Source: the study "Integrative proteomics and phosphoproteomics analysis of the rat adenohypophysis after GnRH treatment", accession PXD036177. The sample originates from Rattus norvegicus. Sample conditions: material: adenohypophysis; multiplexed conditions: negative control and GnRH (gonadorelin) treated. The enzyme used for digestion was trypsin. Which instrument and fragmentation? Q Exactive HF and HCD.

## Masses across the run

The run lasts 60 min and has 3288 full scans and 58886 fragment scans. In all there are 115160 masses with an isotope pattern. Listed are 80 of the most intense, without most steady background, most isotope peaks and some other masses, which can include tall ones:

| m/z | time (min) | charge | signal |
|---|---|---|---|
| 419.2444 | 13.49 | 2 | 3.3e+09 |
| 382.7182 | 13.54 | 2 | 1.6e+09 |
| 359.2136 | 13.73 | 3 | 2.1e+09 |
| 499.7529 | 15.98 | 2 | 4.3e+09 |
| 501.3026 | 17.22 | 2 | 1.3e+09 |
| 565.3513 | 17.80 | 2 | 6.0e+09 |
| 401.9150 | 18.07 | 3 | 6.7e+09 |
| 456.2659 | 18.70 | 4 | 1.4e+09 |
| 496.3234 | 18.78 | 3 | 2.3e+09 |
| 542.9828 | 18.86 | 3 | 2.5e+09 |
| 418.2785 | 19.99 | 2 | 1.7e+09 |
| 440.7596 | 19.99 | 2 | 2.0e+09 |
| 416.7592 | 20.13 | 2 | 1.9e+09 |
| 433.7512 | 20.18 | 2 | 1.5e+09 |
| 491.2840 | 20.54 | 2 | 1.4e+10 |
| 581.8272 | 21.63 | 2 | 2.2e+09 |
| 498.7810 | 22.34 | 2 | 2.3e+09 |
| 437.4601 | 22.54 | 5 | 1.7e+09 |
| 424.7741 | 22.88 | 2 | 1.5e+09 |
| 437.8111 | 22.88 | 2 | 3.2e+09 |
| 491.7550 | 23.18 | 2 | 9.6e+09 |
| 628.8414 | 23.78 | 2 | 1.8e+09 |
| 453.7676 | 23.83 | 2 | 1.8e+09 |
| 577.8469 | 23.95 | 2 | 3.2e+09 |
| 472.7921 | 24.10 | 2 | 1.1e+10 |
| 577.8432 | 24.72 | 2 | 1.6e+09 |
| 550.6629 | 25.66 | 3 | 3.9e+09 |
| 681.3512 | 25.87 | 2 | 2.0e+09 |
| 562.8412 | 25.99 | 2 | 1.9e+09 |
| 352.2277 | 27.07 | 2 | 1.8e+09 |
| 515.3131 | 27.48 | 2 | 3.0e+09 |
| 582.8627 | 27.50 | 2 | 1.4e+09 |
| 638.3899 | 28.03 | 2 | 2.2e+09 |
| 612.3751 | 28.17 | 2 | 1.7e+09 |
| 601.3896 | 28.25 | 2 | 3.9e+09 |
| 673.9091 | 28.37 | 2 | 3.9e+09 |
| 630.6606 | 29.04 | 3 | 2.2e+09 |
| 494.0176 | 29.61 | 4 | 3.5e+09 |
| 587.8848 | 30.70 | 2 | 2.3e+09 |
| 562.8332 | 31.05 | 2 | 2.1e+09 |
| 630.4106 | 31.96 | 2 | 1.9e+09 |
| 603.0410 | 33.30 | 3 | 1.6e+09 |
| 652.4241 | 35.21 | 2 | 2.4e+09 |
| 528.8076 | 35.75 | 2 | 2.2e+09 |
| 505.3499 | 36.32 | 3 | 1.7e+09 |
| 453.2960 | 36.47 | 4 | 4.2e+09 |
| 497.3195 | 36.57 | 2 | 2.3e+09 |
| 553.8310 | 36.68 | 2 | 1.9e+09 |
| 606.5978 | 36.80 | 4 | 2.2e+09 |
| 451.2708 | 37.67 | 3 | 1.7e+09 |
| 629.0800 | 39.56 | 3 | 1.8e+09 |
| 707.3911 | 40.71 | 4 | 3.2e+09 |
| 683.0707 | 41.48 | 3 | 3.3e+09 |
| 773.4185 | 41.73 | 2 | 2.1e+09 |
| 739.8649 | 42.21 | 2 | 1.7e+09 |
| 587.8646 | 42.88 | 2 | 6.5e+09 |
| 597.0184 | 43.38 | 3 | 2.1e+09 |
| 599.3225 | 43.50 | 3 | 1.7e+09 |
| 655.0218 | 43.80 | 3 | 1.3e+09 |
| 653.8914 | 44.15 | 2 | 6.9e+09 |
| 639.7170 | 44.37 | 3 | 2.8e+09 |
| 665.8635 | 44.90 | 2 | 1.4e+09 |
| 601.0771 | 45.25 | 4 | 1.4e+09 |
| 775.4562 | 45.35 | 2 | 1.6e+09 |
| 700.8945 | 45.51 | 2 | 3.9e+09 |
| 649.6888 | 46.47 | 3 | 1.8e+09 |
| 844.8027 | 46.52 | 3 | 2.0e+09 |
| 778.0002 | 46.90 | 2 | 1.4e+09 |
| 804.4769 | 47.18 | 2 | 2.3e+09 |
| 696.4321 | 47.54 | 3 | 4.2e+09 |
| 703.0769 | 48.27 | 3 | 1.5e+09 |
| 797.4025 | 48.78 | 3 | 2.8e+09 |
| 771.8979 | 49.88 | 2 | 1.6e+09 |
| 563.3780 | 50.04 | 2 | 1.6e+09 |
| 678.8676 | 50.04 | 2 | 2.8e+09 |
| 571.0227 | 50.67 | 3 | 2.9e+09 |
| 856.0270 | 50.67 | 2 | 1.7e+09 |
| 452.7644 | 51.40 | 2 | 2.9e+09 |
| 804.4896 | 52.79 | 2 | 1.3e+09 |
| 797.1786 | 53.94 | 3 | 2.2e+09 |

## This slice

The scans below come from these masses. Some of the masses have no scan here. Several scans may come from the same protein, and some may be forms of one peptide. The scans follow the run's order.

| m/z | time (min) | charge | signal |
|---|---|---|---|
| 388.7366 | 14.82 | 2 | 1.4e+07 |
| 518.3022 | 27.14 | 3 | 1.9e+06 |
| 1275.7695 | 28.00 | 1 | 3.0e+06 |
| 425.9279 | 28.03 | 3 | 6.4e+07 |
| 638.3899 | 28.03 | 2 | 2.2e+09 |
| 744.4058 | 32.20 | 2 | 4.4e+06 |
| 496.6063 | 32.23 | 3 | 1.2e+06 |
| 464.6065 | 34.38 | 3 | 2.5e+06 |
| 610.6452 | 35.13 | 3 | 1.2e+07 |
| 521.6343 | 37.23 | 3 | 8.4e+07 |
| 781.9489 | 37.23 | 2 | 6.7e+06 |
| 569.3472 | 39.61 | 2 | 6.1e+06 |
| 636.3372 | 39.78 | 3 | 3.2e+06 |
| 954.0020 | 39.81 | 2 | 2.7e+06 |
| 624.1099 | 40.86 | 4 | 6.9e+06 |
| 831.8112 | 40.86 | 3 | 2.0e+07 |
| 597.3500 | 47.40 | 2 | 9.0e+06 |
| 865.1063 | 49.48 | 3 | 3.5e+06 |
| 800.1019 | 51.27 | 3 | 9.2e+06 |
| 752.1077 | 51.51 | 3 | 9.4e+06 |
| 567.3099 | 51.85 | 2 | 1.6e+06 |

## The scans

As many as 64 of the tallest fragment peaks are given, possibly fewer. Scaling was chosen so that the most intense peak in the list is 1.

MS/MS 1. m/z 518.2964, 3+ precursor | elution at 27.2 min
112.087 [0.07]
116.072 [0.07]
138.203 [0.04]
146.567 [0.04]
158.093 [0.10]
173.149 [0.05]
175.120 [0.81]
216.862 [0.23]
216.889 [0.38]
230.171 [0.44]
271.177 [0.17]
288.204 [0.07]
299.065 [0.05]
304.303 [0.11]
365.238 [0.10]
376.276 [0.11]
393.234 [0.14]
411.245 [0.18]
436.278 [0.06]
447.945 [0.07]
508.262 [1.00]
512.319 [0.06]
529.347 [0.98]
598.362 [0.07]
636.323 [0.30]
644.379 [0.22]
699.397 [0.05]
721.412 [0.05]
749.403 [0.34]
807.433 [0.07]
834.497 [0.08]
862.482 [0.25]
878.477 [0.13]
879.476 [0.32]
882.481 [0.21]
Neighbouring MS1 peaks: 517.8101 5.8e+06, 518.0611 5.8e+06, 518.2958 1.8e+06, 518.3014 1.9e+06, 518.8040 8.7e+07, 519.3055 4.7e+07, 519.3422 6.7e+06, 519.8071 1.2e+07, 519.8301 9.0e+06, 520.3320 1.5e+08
Best hit: no peptide assigned

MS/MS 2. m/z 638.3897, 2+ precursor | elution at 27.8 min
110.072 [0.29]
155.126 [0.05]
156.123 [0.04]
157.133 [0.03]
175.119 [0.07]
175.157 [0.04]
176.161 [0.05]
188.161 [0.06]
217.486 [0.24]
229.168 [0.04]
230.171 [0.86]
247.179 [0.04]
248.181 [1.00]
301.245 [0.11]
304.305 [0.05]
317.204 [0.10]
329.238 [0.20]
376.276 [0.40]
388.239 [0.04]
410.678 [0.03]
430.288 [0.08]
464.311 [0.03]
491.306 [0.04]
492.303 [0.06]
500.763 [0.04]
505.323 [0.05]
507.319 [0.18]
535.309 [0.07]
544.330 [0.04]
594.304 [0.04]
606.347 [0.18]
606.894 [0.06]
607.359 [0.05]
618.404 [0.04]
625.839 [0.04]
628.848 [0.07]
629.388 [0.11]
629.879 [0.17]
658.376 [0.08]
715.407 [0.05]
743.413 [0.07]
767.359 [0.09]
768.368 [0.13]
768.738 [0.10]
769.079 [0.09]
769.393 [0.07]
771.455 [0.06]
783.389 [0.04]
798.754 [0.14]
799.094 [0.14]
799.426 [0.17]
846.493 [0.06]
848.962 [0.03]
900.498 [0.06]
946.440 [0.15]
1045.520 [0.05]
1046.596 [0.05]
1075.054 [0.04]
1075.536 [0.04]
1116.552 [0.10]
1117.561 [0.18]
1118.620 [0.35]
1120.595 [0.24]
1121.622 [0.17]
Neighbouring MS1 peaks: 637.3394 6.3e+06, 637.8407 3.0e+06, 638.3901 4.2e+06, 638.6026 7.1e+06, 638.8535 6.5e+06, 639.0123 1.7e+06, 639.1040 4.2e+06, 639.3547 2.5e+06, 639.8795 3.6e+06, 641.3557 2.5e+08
Best hit: [TMT6plex]-SINNLEK[TMT6plex] [secure, 99%]
Explained peaks: 376.276 (y1), 505.323 (y2), 618.404 (y3), 846.493 (y5), 317.204 (b1), 430.288 (b2), 544.330 (b3), 658.376 (b4), 771.455 (b5), 900.498 (b6), 629.388 (precursor-H2O++), 629.879 (precursor-NH3++), 230.171 (intact tag)

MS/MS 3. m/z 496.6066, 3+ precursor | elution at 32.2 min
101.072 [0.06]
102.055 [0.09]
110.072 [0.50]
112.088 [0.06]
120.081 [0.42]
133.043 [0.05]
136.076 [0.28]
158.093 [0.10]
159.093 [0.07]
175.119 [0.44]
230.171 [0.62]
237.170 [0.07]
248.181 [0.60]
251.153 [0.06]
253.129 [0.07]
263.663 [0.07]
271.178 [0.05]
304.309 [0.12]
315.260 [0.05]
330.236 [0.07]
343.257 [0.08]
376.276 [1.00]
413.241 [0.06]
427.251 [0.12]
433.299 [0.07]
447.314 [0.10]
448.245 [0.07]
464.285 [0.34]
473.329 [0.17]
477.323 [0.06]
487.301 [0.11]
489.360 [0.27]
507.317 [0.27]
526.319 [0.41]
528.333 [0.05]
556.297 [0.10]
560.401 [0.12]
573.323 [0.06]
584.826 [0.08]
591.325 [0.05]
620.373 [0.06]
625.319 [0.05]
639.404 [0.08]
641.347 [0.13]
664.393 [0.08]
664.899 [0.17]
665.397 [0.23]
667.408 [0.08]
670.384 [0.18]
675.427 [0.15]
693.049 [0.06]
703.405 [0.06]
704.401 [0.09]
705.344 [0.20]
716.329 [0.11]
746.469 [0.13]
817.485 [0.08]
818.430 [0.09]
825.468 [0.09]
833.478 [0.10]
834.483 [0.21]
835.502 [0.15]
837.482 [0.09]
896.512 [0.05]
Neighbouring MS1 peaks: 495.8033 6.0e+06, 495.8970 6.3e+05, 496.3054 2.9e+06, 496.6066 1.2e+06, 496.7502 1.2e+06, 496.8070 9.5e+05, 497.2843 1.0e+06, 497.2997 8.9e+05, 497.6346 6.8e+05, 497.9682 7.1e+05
Best hit: [TMT6plex]-M[Oxidation]AQELYMK[TMT6plex] [secure, 99%]
Explained peaks: 376.276 (y1), 507.317 (y2), 670.384 (y3), 448.245 (b2), 705.344 (b4), 818.430 (b5), 641.347 (b4-CH4SO), 101.072 (Imm-Q), 102.055 (Imm-E), 136.076 (Imm-Y), 230.171 (intact tag)

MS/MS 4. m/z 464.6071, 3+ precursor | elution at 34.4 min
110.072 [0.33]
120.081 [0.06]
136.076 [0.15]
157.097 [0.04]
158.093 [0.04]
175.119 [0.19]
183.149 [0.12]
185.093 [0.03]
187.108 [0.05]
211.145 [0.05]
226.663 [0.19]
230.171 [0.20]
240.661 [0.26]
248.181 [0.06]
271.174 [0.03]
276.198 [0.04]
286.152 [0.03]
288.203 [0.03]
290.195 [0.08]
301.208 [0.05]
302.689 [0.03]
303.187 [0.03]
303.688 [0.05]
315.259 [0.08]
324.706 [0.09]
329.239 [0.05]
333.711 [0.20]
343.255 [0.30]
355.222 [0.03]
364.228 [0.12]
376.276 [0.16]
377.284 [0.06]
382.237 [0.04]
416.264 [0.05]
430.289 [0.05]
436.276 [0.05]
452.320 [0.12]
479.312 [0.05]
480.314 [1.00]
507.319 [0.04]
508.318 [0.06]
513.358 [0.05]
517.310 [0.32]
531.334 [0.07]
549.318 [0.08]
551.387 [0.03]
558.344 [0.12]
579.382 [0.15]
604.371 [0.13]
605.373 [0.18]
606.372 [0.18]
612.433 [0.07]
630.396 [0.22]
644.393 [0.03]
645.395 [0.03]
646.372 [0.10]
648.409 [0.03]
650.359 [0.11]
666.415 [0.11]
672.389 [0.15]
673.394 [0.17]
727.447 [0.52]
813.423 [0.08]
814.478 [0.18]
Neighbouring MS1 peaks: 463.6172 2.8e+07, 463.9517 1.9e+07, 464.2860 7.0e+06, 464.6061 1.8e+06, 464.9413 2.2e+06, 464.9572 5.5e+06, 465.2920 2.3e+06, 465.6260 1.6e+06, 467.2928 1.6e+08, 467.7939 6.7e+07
Best hit: [TMT6plex]-IHVYTFVQR [secure, 98%]
Explained peaks: 175.119 (y1), 549.318 (y4), 650.359 (y5), 813.423 (y6), 343.255 (b1), 480.314 (b2), 240.661 (b2++), 579.382 (b3), 290.195 (b3++), 158.093 (y1-NH3), 286.152 (y2-NH3), 315.259 (a1), 452.320 (a2), 551.387 (a3), 110.072 (Imm-H), 120.081 (Imm-F), 136.076 (Imm-Y), 230.171 (intact tag)
Further peaks fit a co-eluting peptide: [TMT6plex]-LHVSPLTQIR, charge 3, m/z 464.96; its peaks: 288.203 (y2), 416.264 (y3), 517.310 (y4), 630.396 (y5), 666.415 (b4), 727.447 (y6), 814.478 (y7)

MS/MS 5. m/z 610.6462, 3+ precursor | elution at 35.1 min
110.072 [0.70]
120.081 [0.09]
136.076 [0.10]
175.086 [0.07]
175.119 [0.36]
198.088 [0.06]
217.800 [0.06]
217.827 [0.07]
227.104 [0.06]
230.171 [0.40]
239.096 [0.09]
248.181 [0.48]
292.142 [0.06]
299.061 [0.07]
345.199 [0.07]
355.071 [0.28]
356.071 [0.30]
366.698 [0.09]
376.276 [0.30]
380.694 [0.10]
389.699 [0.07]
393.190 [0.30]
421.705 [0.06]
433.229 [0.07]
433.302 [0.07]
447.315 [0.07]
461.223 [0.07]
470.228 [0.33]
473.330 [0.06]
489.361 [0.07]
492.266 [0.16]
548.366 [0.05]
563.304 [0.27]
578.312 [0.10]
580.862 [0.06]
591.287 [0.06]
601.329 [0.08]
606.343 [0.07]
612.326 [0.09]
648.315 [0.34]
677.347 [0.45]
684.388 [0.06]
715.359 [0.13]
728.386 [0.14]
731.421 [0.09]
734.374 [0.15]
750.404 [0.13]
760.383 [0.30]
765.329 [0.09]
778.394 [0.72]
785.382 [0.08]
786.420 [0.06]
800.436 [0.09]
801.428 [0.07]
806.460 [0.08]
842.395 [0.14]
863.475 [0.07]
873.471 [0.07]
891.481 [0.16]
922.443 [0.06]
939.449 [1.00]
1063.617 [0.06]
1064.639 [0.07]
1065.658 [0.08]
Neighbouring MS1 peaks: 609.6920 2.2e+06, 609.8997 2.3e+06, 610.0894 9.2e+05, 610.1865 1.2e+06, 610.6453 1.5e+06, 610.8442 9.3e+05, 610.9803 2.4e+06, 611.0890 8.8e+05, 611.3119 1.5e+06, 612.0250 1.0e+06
Best hit: [TMT6plex]-DFANTIPGHGGIMDR [secure, 99%]
Explained peaks: 175.119 (y1), 591.287 (y5), 648.315 (y6), 393.190 (y7++), 842.395 (y8), 421.705 (y8++), 939.449 (y9), 470.228 (y9++), 345.199 (b1), 492.266 (b2), 563.304 (b3), 677.347 (b4), 778.394 (b5), 891.481 (b6), 461.223 (y9-H2O++), 760.383 (b5-H2O), 873.471 (b6-H2O), 750.404 (a5), 292.142 (internal-PGH), 110.072 (Imm-H), 120.081 (Imm-F), 230.171 (intact tag)

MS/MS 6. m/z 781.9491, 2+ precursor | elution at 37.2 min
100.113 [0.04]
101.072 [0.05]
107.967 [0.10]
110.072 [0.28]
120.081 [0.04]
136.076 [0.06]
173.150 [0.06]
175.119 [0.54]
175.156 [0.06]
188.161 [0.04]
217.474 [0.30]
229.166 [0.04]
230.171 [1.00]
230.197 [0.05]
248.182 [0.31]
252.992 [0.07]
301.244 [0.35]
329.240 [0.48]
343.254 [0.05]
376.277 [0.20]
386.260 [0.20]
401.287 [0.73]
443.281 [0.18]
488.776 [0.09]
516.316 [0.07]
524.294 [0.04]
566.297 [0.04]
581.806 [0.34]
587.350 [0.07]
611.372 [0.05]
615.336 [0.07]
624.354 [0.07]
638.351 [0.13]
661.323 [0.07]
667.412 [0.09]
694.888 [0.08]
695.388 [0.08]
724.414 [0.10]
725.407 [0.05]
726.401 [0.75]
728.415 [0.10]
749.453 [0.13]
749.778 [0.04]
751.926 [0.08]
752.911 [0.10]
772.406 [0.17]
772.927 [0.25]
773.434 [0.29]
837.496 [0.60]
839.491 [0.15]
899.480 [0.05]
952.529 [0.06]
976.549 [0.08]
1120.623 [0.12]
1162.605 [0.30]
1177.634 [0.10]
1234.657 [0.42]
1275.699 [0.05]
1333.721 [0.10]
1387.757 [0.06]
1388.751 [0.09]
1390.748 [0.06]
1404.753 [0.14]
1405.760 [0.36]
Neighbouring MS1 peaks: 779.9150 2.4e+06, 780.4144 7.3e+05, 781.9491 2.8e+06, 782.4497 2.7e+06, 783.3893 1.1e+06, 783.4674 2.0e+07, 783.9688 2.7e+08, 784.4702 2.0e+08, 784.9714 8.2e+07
Best hit: [TMT6plex]-VGGPADLHADLLR [secure, 99%]
Explained peaks: 175.119 (y1), 401.287 (y3), 516.316 (y4), 587.350 (y5), 724.414 (y6), 837.496 (y7), 952.529 (y8), 1120.623 (y10), 1177.634 (y11), 1234.657 (y12), 329.240 (b1), 386.260 (b2), 443.281 (b3), 611.372 (b5), 726.401 (b6), 839.491 (b7), 976.549 (b8), 488.776 (b8++), 524.294 (b9++), 1162.605 (b10), 581.806 (b10++), 1275.699 (b11), 638.351 (b11++), 694.888 (b12++), 301.244 (a1), 773.434 (precursor-NH3++), 110.072 (Imm-H), 230.171 (intact tag), 695.388 (b12++ 13C)

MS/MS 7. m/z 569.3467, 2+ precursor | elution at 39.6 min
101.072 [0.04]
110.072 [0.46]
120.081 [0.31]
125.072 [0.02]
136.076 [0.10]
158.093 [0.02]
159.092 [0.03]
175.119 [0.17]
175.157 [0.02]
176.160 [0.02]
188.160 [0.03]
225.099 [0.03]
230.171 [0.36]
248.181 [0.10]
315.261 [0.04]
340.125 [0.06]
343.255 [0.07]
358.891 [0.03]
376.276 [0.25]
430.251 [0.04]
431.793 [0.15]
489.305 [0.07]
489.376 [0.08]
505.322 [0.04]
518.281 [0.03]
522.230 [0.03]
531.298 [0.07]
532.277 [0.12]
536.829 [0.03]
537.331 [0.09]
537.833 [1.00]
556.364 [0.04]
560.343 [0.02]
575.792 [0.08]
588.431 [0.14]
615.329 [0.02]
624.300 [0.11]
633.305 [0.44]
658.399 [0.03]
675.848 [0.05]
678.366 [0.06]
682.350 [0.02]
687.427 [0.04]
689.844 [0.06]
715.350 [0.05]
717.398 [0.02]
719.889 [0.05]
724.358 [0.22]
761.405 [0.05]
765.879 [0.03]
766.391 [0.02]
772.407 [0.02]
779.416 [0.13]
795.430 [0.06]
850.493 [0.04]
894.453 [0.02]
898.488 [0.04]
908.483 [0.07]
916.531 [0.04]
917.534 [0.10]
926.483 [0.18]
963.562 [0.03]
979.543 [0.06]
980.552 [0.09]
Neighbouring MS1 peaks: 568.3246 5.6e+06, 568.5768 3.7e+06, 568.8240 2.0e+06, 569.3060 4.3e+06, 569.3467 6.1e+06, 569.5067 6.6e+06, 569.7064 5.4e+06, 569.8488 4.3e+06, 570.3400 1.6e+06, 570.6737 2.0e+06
Best hit: [TMT6plex]-ILGSSYLR [probable, 90%]
Explained peaks: 175.119 (y1), 682.350 (y6), 795.430 (y7), 343.255 (b1), 687.427 (b5), 850.493 (b6), 963.562 (b7), 158.093 (y1-NH3), 315.261 (a1), 560.343 (precursor-H2O++), 136.076 (Imm-Y), 230.171 (intact tag)

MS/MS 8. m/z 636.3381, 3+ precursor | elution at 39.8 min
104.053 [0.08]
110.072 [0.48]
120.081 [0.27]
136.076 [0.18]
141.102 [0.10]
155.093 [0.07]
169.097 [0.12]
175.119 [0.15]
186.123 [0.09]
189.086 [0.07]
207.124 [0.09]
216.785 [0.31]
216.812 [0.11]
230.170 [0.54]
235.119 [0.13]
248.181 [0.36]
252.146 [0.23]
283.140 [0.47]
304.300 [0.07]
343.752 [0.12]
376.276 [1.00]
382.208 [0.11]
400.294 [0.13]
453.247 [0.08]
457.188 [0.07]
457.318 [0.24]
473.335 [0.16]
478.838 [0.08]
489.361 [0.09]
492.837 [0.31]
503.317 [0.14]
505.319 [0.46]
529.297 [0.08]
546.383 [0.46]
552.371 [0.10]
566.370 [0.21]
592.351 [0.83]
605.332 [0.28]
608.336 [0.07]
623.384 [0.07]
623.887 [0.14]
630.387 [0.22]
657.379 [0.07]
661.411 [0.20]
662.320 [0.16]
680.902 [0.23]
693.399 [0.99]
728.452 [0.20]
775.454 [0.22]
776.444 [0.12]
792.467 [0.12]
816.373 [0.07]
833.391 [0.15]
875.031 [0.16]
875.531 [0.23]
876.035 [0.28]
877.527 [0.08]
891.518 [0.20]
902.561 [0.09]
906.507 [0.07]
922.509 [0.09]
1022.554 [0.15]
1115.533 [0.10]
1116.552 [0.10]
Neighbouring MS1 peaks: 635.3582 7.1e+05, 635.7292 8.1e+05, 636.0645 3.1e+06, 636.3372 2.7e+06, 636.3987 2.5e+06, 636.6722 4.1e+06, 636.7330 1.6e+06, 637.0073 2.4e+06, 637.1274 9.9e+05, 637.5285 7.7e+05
Best hit: LGGNC[Carbamidomethyl]IFAPANVTSEK[TMT6plex] [probable, 90%]
Explained peaks: 376.276 (y1), 505.319 (y2), 592.351 (y3), 693.399 (y4), 792.467 (y5), 906.507 (y6), 833.391 (b8), 1115.533 (b11), 816.373 (b8-NH3), 283.140 (internal-PAN), 382.208 (internal-PANV), 120.081 (Imm-F), 230.170 (intact tag)

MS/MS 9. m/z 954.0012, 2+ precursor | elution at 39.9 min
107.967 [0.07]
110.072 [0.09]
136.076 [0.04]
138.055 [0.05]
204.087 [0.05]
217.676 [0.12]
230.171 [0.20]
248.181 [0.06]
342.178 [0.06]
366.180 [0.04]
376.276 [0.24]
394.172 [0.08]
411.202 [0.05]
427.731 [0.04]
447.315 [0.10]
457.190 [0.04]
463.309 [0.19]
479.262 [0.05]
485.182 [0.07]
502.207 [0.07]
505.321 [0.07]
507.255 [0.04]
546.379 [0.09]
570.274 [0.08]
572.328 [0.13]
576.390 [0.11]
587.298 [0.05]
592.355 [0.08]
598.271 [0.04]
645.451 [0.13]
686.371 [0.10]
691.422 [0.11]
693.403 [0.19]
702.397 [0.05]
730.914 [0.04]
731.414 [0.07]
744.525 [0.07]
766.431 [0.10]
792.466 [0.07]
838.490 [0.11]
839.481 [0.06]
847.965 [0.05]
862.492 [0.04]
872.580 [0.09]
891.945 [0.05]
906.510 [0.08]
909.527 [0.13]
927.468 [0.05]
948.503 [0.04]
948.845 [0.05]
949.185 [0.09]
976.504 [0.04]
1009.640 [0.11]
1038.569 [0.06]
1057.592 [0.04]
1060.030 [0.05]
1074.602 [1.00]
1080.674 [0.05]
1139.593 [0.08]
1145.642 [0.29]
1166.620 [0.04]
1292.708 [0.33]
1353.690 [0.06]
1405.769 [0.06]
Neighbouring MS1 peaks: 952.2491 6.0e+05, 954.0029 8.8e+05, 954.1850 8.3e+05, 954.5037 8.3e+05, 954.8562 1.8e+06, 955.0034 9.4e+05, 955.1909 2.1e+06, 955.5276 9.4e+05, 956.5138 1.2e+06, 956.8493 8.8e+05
The same neutral mass as scan 8, in a different charge state and at about the same time. The peaks in common include that scan's y1, y2, y3, y4, y5 and y6.
Best hit: LGGNC[Carbamidomethyl]IFAPANVTSEK[TMT6plex] [secure, 99%]
Explained peaks: 376.276 (y1), 505.321 (y2), 592.355 (y3), 693.403 (y4), 792.466 (y5), 906.510 (y6), 1074.602 (y8), 1145.642 (y9), 1292.708 (y10), 342.178 (b4), 502.207 (b5), 1057.592 (y8-NH3), 485.182 (b5-NH3), 598.271 (b6-NH3), 230.171 (intact tag)

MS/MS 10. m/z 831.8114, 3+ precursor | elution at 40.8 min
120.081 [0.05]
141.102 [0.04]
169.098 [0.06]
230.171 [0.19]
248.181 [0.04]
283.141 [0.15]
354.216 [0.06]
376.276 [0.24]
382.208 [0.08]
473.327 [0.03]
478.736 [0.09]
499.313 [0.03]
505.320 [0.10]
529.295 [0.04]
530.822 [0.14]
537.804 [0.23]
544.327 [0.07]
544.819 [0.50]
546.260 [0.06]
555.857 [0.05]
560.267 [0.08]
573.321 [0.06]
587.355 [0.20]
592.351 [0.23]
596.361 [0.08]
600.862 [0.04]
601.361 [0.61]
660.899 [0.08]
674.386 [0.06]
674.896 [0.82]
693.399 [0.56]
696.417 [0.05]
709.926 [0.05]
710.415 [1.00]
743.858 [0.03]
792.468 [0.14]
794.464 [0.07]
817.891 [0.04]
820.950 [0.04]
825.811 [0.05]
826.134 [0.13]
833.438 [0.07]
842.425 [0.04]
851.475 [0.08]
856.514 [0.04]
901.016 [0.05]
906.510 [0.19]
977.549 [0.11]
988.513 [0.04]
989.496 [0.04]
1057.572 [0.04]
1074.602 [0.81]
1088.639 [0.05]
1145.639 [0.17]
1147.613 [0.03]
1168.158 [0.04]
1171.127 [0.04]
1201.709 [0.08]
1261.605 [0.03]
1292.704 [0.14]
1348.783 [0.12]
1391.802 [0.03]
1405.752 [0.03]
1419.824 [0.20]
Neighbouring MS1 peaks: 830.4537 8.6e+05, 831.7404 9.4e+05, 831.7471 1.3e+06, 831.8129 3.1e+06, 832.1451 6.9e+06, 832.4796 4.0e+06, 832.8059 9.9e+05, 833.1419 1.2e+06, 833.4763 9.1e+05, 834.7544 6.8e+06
Against scan 8, this peptide measures about 586.42 Da heavier. The peaks in common include scan 8's y1, y2, y3, y4, y5 and y6. Moved by the same mass: scan 8's b8 to 1419.824 (b9 here).
Best hit: [TMT6plex]-K[TMT6plex]LGGNC[Carbamidomethyl]IFAPANVTSEK[TMT6plex] [secure, 99%]
Explained peaks: 376.276 (y1), 505.320 (y2), 592.351 (y3), 693.399 (y4), 792.468 (y5), 906.510 (y6), 977.549 (y7), 1074.602 (y8), 537.804 (y8++), 1145.639 (y9), 573.321 (y9++), 1292.704 (y10), 1088.639 (b6), 544.819 (b6++), 1201.709 (b7), 601.361 (b7++), 1348.783 (b8), 674.896 (b8++), 1419.824 (b9), 710.415 (b9++), 794.464 (b11++), 851.475 (b12++), 901.016 (b13++), 1057.572 (y8-NH3), 529.295 (y8-NH3++), 825.811 (precursor-H2O+++), 826.134 (precursor-NH3+++), 141.102 (internal-AP-CO), 169.098 (internal-AP), 283.141 (internal-PAN), 382.208 (internal-PANV), 120.081 (Imm-F), 230.171 (intact tag)

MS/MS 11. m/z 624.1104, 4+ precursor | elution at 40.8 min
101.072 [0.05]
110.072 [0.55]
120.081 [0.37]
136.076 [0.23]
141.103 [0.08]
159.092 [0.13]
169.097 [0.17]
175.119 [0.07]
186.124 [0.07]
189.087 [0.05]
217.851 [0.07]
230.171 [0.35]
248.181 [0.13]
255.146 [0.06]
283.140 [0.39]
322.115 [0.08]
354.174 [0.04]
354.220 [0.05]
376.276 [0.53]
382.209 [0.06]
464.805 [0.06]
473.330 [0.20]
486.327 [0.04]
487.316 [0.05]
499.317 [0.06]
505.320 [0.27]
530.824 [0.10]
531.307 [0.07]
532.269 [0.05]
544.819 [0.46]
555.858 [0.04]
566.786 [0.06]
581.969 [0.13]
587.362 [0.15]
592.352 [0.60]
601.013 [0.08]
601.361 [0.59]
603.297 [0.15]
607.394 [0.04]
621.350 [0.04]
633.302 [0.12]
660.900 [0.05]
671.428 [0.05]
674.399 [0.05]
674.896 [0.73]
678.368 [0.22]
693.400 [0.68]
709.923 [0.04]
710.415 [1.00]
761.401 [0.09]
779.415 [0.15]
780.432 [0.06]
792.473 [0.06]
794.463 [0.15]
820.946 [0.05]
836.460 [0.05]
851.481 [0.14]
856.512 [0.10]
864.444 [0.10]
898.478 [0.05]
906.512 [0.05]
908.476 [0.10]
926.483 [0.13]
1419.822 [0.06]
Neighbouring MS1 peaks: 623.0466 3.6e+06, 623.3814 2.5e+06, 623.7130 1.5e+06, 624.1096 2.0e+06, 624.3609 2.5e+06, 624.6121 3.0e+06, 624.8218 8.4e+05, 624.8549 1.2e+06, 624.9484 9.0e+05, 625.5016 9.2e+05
The same neutral mass as scan 10, at another charge and at about the same time. The peaks in common include that scan's b11++, b12++, y1, y2, y3, y4, y5 and y6.
Best hit: [TMT6plex]-K[TMT6plex]LGGNC[Carbamidomethyl]IFAPANVTSEK[TMT6plex] [secure, 99%]
Explained peaks: 376.276 (y1), 505.320 (y2), 592.352 (y3), 693.400 (y4), 792.473 (y5), 906.512 (y6), 464.805 (b5++), 544.819 (b6++), 601.361 (b7++), 674.896 (b8++), 1419.822 (b9), 710.415 (b9++), 794.463 (b11++), 851.481 (b12++), 141.103 (internal-AP-CO), 169.097 (internal-AP), 189.087 (internal-TS), 283.140 (internal-PAN), 382.209 (internal-PANV), 120.081 (Imm-F), 230.171 (intact tag)

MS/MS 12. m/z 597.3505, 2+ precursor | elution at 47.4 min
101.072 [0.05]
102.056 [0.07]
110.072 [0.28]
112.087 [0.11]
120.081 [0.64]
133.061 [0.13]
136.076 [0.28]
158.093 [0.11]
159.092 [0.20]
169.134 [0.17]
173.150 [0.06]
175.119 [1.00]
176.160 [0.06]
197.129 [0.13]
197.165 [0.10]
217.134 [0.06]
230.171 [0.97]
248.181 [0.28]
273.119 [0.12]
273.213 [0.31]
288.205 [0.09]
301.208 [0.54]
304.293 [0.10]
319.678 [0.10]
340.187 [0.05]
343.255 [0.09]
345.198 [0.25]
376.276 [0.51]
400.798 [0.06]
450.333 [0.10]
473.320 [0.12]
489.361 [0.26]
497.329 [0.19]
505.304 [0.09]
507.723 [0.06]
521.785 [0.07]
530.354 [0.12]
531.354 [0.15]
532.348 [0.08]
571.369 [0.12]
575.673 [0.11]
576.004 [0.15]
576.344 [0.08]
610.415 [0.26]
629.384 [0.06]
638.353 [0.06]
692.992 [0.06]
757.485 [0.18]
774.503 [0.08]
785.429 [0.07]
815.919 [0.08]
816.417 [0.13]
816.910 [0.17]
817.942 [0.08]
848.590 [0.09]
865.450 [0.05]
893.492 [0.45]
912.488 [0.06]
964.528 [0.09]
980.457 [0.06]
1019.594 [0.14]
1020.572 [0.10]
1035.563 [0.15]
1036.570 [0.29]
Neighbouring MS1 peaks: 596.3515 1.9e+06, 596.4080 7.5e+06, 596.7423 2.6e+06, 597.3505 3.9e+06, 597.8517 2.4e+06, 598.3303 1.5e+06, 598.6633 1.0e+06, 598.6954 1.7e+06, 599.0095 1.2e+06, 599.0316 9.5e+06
Best hit: [TMT6plex]-APVLFFDR [secure, 99%]
Explained peaks: 175.119 (y1), 893.492 (y7), 301.208 (b1), 497.329 (b3), 610.415 (b4), 757.485 (b5), 158.093 (y1-NH3), 273.119 (y2-NH3), 340.187 (y5-H2O++), 273.213 (a1), 112.087 (Imm-R-NH3), 120.081 (Imm-F), 230.171 (intact tag)

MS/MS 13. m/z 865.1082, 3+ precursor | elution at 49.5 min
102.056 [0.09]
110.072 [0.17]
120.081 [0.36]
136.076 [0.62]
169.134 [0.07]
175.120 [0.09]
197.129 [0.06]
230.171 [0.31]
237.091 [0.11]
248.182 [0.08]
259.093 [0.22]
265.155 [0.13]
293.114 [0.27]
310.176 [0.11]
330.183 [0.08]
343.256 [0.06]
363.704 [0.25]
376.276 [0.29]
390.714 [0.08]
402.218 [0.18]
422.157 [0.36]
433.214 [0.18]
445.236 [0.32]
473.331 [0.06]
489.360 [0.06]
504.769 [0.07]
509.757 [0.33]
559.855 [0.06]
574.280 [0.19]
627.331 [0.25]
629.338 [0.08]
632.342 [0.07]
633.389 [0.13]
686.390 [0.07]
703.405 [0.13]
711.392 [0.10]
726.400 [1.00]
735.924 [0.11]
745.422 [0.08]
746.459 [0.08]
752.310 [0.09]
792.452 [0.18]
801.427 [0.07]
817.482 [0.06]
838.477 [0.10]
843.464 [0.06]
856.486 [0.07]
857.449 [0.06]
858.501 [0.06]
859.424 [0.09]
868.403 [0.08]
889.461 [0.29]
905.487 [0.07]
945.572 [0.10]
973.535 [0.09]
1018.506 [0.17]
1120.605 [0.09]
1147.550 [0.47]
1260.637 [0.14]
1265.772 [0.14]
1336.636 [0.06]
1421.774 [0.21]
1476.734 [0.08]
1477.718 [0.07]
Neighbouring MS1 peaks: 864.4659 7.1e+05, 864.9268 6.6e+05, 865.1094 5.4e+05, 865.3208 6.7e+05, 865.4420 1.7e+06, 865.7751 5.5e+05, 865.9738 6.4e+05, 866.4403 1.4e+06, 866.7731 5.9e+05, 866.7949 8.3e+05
Best hit: [TMT6plex]-ASFQELC[Carbamidomethyl]GVDHFDIIENLTR [probable, 90%]
Explained peaks: 175.120 (y1), 632.342 (y5), 745.422 (y6), 858.501 (y7), 973.535 (y8), 1120.605 (y9), 629.338 (y10++), 905.487 (b6), 1336.636 (b10), 868.403 (b13++), 859.424 (precursor-NH3+++), 102.056 (Imm-E), 110.072 (Imm-H), 120.081 (Imm-F), 230.171 (intact tag)

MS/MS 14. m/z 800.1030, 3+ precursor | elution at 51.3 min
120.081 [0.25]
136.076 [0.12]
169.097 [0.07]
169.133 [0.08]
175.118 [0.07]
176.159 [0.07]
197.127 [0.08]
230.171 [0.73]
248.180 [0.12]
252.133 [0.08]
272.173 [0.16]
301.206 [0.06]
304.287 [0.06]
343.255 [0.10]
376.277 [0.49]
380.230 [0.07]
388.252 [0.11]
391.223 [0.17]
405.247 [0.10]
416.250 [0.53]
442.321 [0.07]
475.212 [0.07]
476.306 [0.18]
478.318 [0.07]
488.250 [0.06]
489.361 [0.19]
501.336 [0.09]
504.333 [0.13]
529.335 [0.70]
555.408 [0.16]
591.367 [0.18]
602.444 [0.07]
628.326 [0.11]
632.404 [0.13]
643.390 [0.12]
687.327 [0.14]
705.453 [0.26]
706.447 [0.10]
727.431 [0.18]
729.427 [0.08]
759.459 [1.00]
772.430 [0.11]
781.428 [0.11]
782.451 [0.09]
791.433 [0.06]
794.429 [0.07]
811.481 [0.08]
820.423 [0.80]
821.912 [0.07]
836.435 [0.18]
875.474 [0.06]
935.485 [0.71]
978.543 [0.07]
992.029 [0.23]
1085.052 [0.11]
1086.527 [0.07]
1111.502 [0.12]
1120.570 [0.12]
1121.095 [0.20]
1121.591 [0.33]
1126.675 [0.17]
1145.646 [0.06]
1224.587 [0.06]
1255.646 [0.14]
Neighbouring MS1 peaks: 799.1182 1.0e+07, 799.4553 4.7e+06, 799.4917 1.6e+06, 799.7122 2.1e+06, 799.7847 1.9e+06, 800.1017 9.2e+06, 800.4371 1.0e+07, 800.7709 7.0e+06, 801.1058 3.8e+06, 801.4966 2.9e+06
Best hit: [TMT6plex]-WLPTPATFPVYDPASGAK[TMT6plex] and a sodium ion in place of a proton (+21.982 Da), position not fixed by the fragments [uncertain, 40%]
Explained peaks: 376.277 (y1), 504.333 (y3), 591.367 (y4), 759.459 (y6), 380.230 (y6++), 1255.646 (y10), 628.326 (y10++), 836.435 (y14++), 935.485 (y16++), 992.029 (y17++), 416.250 (b1), 529.335 (b2), 727.431 (b4), 388.252 (a1), 501.336 (a2), 794.429 (precursor-NH3+++), 169.097 (internal-PA), 169.133 (internal-PV-CO), 197.127 (internal-PV), 120.081 (Imm-F), 136.076 (Imm-Y), 230.171 (intact tag)

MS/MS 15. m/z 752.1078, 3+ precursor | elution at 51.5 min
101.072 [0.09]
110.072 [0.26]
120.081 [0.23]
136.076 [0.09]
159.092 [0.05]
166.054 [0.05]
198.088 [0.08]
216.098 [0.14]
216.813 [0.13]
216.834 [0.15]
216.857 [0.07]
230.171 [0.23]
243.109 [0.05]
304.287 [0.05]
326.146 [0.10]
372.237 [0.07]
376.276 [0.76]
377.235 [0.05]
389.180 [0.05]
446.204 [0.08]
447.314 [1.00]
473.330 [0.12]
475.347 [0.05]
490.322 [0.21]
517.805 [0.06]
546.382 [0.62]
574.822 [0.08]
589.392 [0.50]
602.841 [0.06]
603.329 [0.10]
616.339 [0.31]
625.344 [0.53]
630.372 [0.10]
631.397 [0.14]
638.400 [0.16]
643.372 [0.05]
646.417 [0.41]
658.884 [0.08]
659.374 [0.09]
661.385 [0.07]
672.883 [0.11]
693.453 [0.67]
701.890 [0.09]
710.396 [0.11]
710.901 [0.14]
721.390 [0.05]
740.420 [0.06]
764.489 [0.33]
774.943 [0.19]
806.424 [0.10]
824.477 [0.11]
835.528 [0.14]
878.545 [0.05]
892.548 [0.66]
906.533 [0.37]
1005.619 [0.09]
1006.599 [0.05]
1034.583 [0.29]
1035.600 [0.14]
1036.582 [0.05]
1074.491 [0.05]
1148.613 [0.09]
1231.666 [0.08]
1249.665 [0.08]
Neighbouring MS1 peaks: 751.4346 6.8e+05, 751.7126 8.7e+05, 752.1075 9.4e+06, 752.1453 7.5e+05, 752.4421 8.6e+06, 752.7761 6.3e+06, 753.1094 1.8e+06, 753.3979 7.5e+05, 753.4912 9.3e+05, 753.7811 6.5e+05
Best hit: [TMT6plex]-FLVGPYQNTIGAAFVAK[TMT6plex] [secure, 99%]
Explained peaks: 376.276 (y1), 447.314 (y2), 546.382 (y3), 693.453 (y4), 764.489 (y5), 835.528 (y6), 892.548 (y7), 1005.619 (y8), 377.235 (b1), 490.322 (b2), 589.392 (b3), 646.417 (b4), 906.533 (b6), 1034.583 (b7), 1148.613 (b8), 1249.665 (b9), 1231.666 (b9-H2O), 1006.599 (a7), 198.088 (internal-NT-H2O), 216.098 (internal-NT), 243.109 (internal-QN), 389.180 (internal-PYQ), 446.204 (internal-GPYQ), 101.072 (Imm-Q), 120.081 (Imm-F), 136.076 (Imm-Y), 230.171 (intact tag)

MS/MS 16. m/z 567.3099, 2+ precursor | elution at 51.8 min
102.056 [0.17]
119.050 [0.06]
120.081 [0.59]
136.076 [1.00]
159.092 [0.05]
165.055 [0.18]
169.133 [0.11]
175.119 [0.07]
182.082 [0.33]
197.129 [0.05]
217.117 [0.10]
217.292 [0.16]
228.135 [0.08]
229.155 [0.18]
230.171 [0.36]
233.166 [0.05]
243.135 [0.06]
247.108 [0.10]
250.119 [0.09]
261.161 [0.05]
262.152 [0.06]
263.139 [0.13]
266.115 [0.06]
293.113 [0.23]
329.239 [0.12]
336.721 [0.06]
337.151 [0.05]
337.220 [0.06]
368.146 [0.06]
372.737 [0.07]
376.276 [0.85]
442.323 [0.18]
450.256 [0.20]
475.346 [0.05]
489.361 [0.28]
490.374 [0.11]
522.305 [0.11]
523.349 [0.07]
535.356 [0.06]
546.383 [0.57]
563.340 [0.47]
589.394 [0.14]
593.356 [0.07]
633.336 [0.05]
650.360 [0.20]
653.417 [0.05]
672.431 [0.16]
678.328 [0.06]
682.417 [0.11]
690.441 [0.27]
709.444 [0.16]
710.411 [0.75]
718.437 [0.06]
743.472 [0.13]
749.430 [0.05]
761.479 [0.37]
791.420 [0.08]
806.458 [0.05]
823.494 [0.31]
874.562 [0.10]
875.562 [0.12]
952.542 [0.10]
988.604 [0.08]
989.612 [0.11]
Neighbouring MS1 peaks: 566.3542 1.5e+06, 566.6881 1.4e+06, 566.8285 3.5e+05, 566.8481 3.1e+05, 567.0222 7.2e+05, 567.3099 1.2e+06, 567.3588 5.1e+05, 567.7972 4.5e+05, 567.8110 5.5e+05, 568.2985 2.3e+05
Best hit: [TMT6plex]-GYIFLEY [probable, 95%]
Explained peaks: 182.082 (y1), 450.256 (b2), 563.340 (b3), 710.411 (b4), 823.494 (b5), 952.542 (b6), 293.113 (y2-H2O), 682.417 (a4), 102.056 (Imm-E), 120.081 (Imm-F), 136.076 (Imm-Y), 230.171 (intact tag)

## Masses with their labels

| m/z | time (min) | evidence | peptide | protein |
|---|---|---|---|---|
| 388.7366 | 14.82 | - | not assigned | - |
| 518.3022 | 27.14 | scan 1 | not assigned | - |
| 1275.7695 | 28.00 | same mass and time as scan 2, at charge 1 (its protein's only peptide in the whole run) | [TMT6plex]-SINNLEK[TMT6plex] | Smarcad1 (rests on one peptide) |
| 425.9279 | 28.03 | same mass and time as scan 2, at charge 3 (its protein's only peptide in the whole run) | [TMT6plex]-SINNLEK[TMT6plex] | Smarcad1 (rests on one peptide) |
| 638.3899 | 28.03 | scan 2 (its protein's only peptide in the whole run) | [TMT6plex]-SINNLEK[TMT6plex] | Smarcad1 (rests on one peptide) |
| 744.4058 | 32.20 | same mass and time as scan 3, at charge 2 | [TMT6plex]-M[Oxidation]AQELYMK[TMT6plex] | Eif3b |
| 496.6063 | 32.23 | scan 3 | [TMT6plex]-M[Oxidation]AQELYMK[TMT6plex] | Eif3b |
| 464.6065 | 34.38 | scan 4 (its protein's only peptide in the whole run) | [TMT6plex]-IHVYTFVQR | Entpd5 (rests on one peptide) |
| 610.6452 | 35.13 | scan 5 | [TMT6plex]-DFANTIPGHGGIMDR | Cds2 (or a close relative) |
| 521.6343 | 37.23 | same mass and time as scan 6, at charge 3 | [TMT6plex]-VGGPADLHADLLR | Aldh5a1 |
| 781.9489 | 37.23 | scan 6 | [TMT6plex]-VGGPADLHADLLR | Aldh5a1 |
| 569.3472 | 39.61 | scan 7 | [TMT6plex]-ILGSSYLR | Abcc4 |
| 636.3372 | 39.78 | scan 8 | LGGNC[Carbamidomethyl]IFAPANVTSEK[TMT6plex] | Hsd17b10 |
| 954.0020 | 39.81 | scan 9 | LGGNC[Carbamidomethyl]IFAPANVTSEK[TMT6plex] | Hsd17b10 |
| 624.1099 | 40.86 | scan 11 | [TMT6plex]-K[TMT6plex]LGGNC[Carbamidomethyl]IFAPANVTSEK[TMT6plex] | Hsd17b10 |
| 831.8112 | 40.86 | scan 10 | [TMT6plex]-K[TMT6plex]LGGNC[Carbamidomethyl]IFAPANVTSEK[TMT6plex] | Hsd17b10 |
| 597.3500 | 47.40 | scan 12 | [TMT6plex]-APVLFFDR | Abcc4 |
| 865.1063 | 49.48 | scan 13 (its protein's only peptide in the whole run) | [TMT6plex]-ASFQELC[Carbamidomethyl]GVDHFDIIENLTR | Afmid (rests on one peptide) |
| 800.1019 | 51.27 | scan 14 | [TMT6plex]-WLPTPATFPVYDPASGAK[TMT6plex] plus a sodium ion in place of a proton (+21.982 Da), site not determined (only a guess) | Aldh5a1, if the peptide is right |
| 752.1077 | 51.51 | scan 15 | [TMT6plex]-FLVGPYQNTIGAAFVAK[TMT6plex] | Rab24 |
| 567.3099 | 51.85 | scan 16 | [TMT6plex]-GYIFLEY | Eif3b |

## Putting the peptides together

- Scans 3 and 16: 2 peptides of Eukaryotic translation initiation factor 3 subunit B (Eif3b, Q4G061). These scans cover residues 214-220 and 746-753 of its 797 residues.
- Scans 7 and 12: 2 peptides of ATP-binding cassette subfamily C member 4 (Abcc4, F1M3J4). These scans cover residues 310-317 and 808-815 of its 1325 residues.
- Scans 8, 9, 10 and 11: 2 peptides of 3-hydroxyacyl-CoA dehydrogenase type-2 (Hsd17b10, O70351). These scans cover residues 53-69 of its 261 residues.